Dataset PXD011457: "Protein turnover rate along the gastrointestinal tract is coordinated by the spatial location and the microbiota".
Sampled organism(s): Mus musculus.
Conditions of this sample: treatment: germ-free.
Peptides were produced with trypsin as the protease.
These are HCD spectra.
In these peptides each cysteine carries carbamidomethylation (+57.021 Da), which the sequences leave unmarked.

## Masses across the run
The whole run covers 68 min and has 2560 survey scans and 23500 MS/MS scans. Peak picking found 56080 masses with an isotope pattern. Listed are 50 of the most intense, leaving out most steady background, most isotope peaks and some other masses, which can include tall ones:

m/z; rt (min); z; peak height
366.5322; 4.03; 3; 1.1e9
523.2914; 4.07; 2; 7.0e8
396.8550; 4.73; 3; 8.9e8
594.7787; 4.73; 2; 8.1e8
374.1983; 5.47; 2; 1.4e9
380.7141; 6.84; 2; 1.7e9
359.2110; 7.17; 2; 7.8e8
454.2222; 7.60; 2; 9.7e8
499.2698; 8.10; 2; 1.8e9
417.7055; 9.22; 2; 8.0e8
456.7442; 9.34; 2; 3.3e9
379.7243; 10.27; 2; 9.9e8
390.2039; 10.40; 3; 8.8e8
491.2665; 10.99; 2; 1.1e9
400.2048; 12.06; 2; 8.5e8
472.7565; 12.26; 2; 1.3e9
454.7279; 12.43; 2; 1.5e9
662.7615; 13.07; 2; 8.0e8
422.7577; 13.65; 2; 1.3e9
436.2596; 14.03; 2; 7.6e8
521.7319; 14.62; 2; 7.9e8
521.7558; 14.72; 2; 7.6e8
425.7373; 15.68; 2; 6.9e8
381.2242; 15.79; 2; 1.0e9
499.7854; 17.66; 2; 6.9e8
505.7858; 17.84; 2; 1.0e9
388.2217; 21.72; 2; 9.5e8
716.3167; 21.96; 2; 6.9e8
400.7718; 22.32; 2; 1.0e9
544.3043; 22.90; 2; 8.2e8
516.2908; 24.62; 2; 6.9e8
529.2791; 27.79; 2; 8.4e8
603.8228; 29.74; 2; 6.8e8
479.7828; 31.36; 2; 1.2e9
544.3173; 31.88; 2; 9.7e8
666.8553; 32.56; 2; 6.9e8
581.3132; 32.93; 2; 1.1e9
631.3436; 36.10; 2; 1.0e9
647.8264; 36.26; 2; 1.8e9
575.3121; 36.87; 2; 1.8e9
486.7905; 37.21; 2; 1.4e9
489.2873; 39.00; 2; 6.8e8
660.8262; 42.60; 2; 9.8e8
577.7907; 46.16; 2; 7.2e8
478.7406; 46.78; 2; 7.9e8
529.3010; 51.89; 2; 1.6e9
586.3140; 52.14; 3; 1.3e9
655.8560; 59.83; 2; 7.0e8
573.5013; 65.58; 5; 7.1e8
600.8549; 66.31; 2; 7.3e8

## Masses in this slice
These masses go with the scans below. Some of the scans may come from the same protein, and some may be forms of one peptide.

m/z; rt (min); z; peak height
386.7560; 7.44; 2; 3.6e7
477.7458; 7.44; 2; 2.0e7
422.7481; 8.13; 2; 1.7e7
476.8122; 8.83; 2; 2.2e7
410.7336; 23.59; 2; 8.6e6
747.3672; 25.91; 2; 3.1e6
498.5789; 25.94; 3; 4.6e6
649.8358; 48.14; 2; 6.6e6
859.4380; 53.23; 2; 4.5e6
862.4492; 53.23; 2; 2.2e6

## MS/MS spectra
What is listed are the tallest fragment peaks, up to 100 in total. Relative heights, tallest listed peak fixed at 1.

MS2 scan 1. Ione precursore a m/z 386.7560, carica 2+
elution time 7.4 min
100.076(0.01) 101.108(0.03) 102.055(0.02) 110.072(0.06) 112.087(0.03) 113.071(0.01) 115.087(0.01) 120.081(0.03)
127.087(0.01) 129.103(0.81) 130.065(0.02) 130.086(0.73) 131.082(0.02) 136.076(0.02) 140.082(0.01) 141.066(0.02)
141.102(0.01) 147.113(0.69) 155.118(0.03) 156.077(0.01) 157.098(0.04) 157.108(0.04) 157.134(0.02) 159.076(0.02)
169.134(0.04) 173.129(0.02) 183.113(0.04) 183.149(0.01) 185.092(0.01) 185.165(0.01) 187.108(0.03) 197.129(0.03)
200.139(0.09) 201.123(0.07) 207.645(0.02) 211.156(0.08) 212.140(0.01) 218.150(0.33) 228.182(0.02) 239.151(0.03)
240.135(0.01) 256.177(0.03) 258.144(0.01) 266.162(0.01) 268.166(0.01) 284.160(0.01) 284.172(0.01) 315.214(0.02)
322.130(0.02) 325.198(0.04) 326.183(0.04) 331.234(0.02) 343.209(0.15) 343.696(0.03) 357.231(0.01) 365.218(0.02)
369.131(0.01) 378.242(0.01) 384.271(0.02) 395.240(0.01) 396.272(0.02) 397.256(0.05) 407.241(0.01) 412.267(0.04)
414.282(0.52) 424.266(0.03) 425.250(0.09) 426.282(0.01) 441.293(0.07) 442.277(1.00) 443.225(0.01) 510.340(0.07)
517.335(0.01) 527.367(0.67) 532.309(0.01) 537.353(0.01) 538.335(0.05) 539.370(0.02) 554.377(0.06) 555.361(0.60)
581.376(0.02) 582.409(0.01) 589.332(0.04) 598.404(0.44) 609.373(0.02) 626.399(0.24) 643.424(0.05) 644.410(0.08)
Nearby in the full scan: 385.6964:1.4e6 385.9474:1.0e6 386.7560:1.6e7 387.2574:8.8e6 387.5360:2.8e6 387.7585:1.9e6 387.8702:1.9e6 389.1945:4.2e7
Leading candidate: RVSVIAK (almost certain)
Peaks accounted for: K immonium (101.108), R-17 immonium (112.087), y(1)-18 (129.103), y(1)-17 (130.086), y(1) (147.113), internal VS (187.108), y(2)-18 (200.139), y(2)-17 (201.123), y(2) (218.150), a(2) (228.182), b(2)-17 (239.151), b(2) (256.177), a(3) (315.214), b(3)-18 (325.198), b(3)-17 (326.183), y(3) (331.234), b(3) (343.209), prec-17(2+) (378.242), a(4) (414.282), b(4)-18 (424.266), b(4)-17 (425.250), b(4) (442.277), y(5) (517.335), a(5) (527.367), b(5)-18 (537.353), b(5)-17 (538.335), b(5) (555.361), a(6) (598.404), b(6)-17 (609.373), b(6) (626.399)

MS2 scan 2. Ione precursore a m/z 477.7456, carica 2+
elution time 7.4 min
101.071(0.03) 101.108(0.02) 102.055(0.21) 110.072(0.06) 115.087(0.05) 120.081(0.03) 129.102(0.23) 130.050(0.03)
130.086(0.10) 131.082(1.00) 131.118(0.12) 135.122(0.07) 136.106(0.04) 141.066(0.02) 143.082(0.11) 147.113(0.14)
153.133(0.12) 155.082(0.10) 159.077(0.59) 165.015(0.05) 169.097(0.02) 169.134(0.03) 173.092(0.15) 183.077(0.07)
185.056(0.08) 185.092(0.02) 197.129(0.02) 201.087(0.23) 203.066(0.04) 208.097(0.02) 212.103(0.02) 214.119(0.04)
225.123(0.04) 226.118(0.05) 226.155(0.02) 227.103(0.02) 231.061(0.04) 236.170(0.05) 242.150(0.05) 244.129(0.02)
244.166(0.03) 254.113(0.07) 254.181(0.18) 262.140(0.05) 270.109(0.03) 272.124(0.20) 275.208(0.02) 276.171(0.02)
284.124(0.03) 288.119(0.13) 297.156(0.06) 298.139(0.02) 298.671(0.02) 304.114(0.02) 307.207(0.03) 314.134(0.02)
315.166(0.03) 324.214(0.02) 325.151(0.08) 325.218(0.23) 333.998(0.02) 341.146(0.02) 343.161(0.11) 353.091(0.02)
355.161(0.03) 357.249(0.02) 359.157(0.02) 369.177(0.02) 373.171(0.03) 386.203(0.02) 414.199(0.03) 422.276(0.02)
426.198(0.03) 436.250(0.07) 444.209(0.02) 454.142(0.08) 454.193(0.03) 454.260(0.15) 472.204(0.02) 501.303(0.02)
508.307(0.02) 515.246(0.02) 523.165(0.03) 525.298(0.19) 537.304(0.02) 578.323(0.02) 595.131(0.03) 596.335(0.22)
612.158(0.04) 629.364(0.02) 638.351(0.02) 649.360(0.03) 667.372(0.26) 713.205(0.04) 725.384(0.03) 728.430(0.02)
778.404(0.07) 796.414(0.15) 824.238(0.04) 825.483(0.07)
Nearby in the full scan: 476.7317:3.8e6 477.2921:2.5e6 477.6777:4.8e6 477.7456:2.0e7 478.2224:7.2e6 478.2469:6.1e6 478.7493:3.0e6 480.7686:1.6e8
Leading candidate: SAEAAAEATK[Label:13C(6)] (almost certain)
Peaks accounted for: E immonium (102.055), internal AA-28 (115.087), a(2) (131.082), y(1)-18 (135.122), y(1)-17 (136.106), b(2)-18 (141.066), internal AA (143.082), y(1) (153.133), internal AT-18 (155.082), b(2) (159.077), internal AT (173.092), internal AE-18 (183.077), internal AE (201.087), internal AAA (214.119), y(2)-18 (236.170), internal AEA-18 (254.113), y(2) (254.181), b(3)-18 (270.109), internal AEA (272.124), b(3) (288.119), y(6)(2+) (298.671), y(3)-18 (307.207), y(3) (325.218), b(4)-18 (341.146), internal AEAA (343.161), b(4) (359.157), internal AEAT (373.171), y(4)-18 (436.250), y(4) (454.260), y(5) (525.298), y(6)-18 (578.323), y(6) (596.335), y(7)-18 (649.360), y(7) (667.372), y(8)-18 (778.404), y(8) (796.414)

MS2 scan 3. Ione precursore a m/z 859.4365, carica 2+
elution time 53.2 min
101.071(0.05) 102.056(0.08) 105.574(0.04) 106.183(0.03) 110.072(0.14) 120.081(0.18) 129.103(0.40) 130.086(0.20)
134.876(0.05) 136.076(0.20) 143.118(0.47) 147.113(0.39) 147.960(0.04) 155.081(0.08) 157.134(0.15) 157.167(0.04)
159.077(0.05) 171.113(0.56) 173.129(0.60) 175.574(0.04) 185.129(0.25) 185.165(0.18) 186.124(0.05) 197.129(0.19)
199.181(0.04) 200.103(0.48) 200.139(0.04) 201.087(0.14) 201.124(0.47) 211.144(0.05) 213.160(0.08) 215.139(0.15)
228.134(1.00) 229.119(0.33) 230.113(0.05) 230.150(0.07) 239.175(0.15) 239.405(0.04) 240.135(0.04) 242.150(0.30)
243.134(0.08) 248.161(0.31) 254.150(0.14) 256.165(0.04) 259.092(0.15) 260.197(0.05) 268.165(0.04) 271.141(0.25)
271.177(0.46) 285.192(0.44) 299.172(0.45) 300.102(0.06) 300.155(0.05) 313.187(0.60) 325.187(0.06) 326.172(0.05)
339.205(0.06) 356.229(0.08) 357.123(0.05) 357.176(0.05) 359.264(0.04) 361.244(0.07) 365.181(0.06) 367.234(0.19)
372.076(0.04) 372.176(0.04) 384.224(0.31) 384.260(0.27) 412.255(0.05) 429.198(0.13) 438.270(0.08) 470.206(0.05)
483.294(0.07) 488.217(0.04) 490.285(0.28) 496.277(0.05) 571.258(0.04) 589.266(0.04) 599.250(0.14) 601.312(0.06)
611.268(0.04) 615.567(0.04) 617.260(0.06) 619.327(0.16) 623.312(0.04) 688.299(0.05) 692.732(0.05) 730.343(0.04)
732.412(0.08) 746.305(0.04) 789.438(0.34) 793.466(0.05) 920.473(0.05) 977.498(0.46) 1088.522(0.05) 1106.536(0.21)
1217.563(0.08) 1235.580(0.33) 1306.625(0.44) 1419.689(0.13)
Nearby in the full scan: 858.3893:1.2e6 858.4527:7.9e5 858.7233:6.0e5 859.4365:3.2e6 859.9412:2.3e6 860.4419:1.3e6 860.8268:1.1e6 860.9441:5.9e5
Leading candidate: VAGALAEEGMGLEEITK (almost certain)
Peaks accounted for: E immonium (102.056), y(1)-18 (129.103), y(1)-17 (130.086), a(2) (143.118), y(1) (147.113), b(2) (171.113), internal AGA (200.103), a(3) (200.139), b(3) (228.134), y(2)-18 (230.150), internal GAL (242.150), y(2) (248.161), internal ALA (256.165), a(4) (271.177), b(4) (299.172), internal GLE (300.155), internal AGAL (313.187), y(3) (361.244), internal LEE (372.176), a(5) (384.260), b(5) (412.255), internal GLEE (429.198), b(6) (483.294), y(4) (490.285), y(5)-18 (601.312), y(5) (619.327), y(6) (732.412), y(7) (789.438), y(8) (920.473), y(9) (977.498), y(10)-18 (1088.522), y(10) (1106.536), y(11)-18 (1217.563), y(11) (1235.580), y(12) (1306.625), y(13) (1419.689)

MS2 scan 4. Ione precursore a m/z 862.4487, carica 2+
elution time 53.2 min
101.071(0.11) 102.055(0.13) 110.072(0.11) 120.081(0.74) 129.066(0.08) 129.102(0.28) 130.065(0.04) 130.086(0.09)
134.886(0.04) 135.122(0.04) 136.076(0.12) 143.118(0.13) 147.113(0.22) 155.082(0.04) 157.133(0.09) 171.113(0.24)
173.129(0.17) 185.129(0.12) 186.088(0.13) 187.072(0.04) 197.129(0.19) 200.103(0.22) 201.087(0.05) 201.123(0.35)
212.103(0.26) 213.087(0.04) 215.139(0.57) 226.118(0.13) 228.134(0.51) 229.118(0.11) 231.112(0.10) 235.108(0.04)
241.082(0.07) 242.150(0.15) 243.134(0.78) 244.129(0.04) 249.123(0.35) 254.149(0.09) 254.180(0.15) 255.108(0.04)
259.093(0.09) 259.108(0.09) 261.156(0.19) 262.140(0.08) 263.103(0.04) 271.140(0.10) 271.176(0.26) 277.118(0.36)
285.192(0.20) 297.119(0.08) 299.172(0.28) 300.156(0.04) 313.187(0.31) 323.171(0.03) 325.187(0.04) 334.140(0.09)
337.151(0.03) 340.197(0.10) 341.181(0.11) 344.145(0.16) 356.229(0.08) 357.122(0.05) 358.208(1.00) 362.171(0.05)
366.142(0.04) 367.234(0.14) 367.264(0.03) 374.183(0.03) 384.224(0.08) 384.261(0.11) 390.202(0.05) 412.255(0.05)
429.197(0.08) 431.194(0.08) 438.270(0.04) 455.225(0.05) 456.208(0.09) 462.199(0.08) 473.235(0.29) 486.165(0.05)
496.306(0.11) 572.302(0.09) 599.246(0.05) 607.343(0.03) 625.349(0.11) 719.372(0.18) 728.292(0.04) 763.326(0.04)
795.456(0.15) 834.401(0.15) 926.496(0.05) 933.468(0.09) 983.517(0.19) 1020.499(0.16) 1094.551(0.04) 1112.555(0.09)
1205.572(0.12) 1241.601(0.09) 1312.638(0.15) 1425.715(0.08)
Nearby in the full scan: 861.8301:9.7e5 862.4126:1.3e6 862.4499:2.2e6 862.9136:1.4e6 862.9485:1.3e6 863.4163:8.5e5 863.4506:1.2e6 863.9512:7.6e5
Against scan 3, this peptide measures about 6.02 Da heavier. The peaks in common include that scan's b(2), b(3), b(4) and b(5). Moved by the same mass: scan 3's y(2) to 254.180, y(3) to 367.264, y(4) to 496.306, y(5) to 625.349, y(7) to 795.456.
Leading candidate: VAGALAEEGMGLEEITK[Label:13C(6)] (almost certain)
Peaks accounted for: E immonium (102.055), y(1)-18 (135.122), a(2) (143.118), b(2) (171.113), b(3) (228.134), y(2) (254.180), a(4) (271.176), b(4) (299.172), y(3) (367.264), a(5) (384.261), b(5) (412.255), y(4) (496.306), y(5)-18 (607.343), y(5) (625.349), y(7) (795.456), y(8) (926.496), y(9) (983.517), y(10)-18 (1094.551), y(10) (1112.555), y(11) (1241.601), y(12) (1312.638), y(13) (1425.715)

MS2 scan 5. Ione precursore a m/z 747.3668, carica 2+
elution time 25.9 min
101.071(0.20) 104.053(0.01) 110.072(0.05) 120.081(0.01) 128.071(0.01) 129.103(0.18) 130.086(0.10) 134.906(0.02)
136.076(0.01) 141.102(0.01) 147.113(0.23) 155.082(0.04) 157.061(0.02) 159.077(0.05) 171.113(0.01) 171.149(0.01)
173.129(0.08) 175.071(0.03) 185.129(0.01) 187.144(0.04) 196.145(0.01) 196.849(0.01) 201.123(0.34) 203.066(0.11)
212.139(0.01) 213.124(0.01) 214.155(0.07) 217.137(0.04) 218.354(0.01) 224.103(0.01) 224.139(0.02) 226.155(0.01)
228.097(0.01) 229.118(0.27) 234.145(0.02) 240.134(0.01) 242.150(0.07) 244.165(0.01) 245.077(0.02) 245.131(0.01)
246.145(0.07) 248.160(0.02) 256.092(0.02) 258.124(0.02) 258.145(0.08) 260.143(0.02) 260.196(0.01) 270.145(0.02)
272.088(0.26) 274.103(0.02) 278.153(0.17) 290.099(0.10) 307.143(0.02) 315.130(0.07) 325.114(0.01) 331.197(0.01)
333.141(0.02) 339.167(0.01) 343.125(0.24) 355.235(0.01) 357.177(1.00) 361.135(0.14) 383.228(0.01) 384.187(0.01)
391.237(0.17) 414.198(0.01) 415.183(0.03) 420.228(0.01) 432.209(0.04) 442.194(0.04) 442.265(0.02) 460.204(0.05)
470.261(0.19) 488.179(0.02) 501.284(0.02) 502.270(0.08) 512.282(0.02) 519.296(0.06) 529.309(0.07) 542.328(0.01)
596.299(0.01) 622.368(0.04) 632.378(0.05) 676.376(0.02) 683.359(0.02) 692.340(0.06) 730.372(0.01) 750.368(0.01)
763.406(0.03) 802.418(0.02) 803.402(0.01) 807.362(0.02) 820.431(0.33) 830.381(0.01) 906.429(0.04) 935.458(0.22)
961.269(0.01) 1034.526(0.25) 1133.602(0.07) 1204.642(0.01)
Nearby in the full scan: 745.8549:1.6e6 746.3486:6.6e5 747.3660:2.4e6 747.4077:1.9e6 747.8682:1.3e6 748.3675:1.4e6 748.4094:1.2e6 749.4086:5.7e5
Leading candidate: SDSAVVDGSFPREK (almost certain)
Peaks accounted for: F immonium (120.081), y(1)-18 (129.103), y(1)-17 (130.086), y(1) (147.113), a(2) (175.071), b(2) (203.066), internal DSA-18 (256.092), y(2)-18 (258.145), b(3)-18 (272.088), internal DSA (274.103), b(3) (290.099), a(4) (333.141), b(4)-18 (343.125), b(4) (361.135), a(5) (432.209), b(5)-18 (442.194), b(5) (460.204), y(4)-17 (512.282), y(4) (529.309), y(5) (676.376), y(6) (763.406), y(7)-18 (802.418), y(7)-17 (803.402), y(7) (820.431), y(8) (935.458), y(9) (1034.526), y(10) (1133.602), y(11) (1204.642)

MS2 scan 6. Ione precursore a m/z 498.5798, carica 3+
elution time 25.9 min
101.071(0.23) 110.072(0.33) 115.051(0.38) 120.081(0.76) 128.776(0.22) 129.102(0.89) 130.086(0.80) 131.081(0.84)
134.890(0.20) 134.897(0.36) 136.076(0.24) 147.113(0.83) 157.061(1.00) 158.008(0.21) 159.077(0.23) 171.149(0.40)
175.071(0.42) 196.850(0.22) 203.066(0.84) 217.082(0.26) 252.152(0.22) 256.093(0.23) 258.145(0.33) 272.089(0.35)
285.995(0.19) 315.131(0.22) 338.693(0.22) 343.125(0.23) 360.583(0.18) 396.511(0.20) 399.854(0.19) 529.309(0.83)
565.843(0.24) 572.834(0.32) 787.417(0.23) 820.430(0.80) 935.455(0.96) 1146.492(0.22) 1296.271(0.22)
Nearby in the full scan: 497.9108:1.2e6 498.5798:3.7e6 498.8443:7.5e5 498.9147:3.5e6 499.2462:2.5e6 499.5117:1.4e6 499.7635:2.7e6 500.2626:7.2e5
Same neutral mass as scan 5, at another charge and at about the same time. Shared peaks include scan 5's b(2), y(1), y(4), y(7) and y(8).
Leading candidate: SDSAVVDGSFPREK (highly likely)
Peaks accounted for: F immonium (120.081), y(1)-18 (129.102), y(1)-17 (130.086), internal SA-28 (131.081), y(1) (147.113), internal SA (159.077), a(2) (175.071), b(2) (203.066), y(2)-18 (258.145), b(3)-18 (272.089), y(5)(2+) (338.693), b(4)-18 (343.125), y(4) (529.309), y(7) (820.430), y(8) (935.455)

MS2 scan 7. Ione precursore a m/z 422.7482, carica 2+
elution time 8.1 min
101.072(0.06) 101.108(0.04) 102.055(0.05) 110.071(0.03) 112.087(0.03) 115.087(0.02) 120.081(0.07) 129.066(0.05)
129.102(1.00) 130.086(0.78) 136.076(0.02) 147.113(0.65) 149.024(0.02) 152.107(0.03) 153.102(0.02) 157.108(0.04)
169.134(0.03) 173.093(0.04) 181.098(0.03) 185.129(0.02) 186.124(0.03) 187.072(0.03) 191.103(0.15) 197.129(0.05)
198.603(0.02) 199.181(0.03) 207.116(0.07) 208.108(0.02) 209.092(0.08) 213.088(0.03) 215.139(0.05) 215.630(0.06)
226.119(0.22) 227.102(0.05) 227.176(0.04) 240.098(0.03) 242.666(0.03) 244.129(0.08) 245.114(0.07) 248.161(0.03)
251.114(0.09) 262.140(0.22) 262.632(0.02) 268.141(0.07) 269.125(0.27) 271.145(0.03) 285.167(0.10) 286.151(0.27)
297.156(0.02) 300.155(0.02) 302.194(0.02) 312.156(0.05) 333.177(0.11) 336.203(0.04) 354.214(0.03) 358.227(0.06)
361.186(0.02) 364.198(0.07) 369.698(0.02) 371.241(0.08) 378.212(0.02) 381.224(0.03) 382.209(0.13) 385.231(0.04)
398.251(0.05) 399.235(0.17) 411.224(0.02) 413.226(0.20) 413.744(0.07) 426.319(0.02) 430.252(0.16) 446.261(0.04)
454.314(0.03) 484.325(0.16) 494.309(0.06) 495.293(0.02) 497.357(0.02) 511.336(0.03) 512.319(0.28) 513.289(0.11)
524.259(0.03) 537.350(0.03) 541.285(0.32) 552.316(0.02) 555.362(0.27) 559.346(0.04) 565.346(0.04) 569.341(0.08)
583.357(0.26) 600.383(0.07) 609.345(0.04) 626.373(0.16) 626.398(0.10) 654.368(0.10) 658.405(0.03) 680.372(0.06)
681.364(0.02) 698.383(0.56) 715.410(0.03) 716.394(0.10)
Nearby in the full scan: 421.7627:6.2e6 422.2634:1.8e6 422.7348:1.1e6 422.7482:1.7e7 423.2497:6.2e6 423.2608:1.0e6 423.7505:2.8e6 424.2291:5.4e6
Leading candidate: ERILADK (almost certain)
Peaks accounted for: K immonium (101.108), a(1) (102.055), R-17 immonium (112.087), y(1)-18 (129.102), y(1)-17 (130.086), y(1) (147.113), internal LA (185.129), internal AD (187.072), internal IL-28 (199.181), internal IL (227.176), y(2)-18 (244.129), y(2)-17 (245.114), y(2) (262.140), b(2)-18 (268.141), b(2)-17 (269.125), b(2) (286.151), internal LAD (300.155), y(3) (333.177), y(6)(2+) (358.227), a(3) (371.241), b(3)-18 (381.224), b(3)-17 (382.209), b(3) (399.235), prec-18(2+) (413.744), y(4) (446.261), internal RILA (454.314), a(4) (484.325), b(4)-18 (494.309), b(4)-17 (495.293), b(4) (512.319), a(5) (555.362), y(5) (559.346), b(5)-18 (565.346), b(5) (583.357), b(6)-18 (680.372), b(6)-17 (681.364), b(6) (698.383)

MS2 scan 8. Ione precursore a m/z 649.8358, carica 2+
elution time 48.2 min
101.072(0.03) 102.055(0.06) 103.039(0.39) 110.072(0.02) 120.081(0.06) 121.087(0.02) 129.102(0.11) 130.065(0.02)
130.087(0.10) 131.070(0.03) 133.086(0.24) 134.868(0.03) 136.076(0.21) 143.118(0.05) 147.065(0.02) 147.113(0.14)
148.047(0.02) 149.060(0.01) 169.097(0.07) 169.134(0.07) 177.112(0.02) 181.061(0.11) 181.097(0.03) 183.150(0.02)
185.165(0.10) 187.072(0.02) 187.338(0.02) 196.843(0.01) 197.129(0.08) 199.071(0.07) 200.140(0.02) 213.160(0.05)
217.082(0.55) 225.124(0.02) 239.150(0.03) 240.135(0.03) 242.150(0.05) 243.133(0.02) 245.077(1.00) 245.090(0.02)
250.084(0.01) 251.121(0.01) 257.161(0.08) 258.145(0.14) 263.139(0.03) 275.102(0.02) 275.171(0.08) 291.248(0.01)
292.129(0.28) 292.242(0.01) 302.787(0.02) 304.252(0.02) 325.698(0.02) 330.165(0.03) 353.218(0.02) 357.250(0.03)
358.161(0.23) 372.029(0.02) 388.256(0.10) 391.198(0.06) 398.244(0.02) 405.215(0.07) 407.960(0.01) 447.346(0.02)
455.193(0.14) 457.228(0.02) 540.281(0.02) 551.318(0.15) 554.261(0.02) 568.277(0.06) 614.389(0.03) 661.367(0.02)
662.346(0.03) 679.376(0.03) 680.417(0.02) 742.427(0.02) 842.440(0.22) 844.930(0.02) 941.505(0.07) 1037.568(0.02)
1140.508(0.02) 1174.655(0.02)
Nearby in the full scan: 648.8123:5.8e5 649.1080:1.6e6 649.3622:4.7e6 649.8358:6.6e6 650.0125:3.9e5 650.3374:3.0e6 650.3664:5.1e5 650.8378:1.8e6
Leading candidate: DELVYQYLQK (almost certain)
Peaks accounted for: Q immonium (101.072), E immonium (102.055), y(1)-18 (129.102), y(1)-17 (130.087), Y immonium (136.076), y(1) (147.113), internal LV-28 (185.165), internal LV (213.160), a(2) (217.082), internal EL-18 (225.124), internal LQ (242.150), internal EL (243.133), b(2) (245.077), y(2)-18 (257.161), y(2)-17 (258.145), internal VY (263.139), y(2) (275.171), internal YQ (292.129), a(3) (330.165), b(3) (358.161), y(3) (388.256), internal VYQ (391.198), internal QYL (405.215), internal YQY (455.193), b(4) (457.228), y(4) (551.318), internal VYQY (554.261), internal YQYL (568.277), y(5)-17 (662.346), y(5) (679.376), y(6) (842.440), y(7) (941.505), y(8)-17 (1037.568)

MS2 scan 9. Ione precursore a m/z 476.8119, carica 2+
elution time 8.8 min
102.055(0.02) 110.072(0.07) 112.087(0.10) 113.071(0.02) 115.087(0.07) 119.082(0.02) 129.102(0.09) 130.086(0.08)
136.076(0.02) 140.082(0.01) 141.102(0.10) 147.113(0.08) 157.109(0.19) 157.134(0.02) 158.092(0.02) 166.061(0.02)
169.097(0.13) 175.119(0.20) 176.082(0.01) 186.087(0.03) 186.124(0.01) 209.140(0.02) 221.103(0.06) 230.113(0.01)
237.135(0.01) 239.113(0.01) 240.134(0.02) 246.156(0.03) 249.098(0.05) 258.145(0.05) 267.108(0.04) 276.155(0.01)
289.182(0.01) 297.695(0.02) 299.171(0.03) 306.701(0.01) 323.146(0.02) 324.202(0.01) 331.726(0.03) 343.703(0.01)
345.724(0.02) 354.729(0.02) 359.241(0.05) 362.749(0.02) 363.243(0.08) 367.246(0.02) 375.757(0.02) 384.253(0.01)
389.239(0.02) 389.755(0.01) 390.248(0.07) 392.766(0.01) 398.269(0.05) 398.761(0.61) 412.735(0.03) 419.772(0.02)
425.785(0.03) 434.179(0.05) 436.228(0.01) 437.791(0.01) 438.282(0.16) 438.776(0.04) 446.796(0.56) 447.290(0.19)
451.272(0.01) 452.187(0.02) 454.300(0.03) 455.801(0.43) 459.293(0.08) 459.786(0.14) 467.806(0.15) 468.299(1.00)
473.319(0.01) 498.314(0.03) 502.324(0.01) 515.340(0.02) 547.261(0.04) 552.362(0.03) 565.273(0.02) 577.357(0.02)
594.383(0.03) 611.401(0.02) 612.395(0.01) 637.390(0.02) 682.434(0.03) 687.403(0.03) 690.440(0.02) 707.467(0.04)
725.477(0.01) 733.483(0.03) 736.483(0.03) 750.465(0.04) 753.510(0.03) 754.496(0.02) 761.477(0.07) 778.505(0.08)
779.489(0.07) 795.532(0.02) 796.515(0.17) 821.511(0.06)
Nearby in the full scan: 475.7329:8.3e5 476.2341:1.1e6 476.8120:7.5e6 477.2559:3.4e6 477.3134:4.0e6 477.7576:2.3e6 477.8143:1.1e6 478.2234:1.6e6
Leading candidate: PAIRRLAR (about even)
Peaks accounted for: R-17 immonium (112.087), a(2) (141.102), y(1)-18 (157.109), y(1)-17 (158.092), b(2) (169.097), y(1) (175.119), y(2) (246.156), b(5)-17(2+) (289.182), b(5)(2+) (297.695), b(6)-17(2+) (345.724), y(3) (359.241), y(6)-17(2+) (384.253), b(7)(2+) (389.755), y(6)(2+) (392.766), y(7)-17(2+) (419.772), b(4) (438.282), prec-18(2+) (467.806), prec-17(2+) (468.299), y(4)-17 (498.314), y(4) (515.340), b(5)-17 (577.357), b(5) (594.383), b(6)-17 (690.440), b(6) (707.467), b(7)-17 (761.477), b(7) (778.505)
Probable co-eluting peptide: EHGQLLEK (2+, m/z 477.26): y(1) (147.113), b(2) (267.108), y(2) (276.155), y(3) (389.239), b(4) (452.187), y(4) (502.324), b(5) (565.273), y(6) (687.403)

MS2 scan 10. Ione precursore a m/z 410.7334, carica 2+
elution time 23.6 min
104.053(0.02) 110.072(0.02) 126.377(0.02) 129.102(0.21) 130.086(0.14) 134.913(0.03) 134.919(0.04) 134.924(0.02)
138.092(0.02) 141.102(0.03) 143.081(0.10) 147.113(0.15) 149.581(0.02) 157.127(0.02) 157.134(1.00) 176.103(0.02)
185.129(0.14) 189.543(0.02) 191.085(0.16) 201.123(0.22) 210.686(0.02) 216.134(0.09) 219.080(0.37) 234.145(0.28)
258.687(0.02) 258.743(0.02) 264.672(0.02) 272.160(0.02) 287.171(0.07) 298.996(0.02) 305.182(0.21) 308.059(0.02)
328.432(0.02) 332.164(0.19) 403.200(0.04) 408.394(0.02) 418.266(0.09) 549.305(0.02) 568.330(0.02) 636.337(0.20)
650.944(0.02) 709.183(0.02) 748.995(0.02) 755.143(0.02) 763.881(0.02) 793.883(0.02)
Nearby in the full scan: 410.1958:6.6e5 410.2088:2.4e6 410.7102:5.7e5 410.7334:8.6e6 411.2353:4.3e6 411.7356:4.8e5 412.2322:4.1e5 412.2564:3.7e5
Leading candidate: unidentified

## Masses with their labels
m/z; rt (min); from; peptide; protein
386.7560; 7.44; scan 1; RVSVIAK; Tkfc
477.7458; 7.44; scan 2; SAEAAAEATK[Label:13C(6)]; Tkfc
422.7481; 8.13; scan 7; ERILADK; Psmd10
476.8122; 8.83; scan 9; PAIRRLAR (uncertain); -
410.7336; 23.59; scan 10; unknown; -
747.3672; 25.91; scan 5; SDSAVVDGSFPREK; Nhlrc2
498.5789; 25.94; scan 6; SDSAVVDGSFPREK; Nhlrc2
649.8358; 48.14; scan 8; DELVYQYLQK; Nhlrc2
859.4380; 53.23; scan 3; VAGALAEEGMGLEEITK; Tkfc
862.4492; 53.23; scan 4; VAGALAEEGMGLEEITK[Label:13C(6)]; Tkfc

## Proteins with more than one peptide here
- Scans 1, 2, 3 and 4: 3 peptides of Triokinase/FMN cyclase (Tkfc, Q8VC30). These scans cover residues 163-186 and 526-535 of its 578 residues.
- Scans 5, 6 and 8: 2 peptides of NHL repeat-containing protein 2 (Nhlrc2, Q8BZW8). These scans cover residues 35-44 and 573-586 of its 725 residues.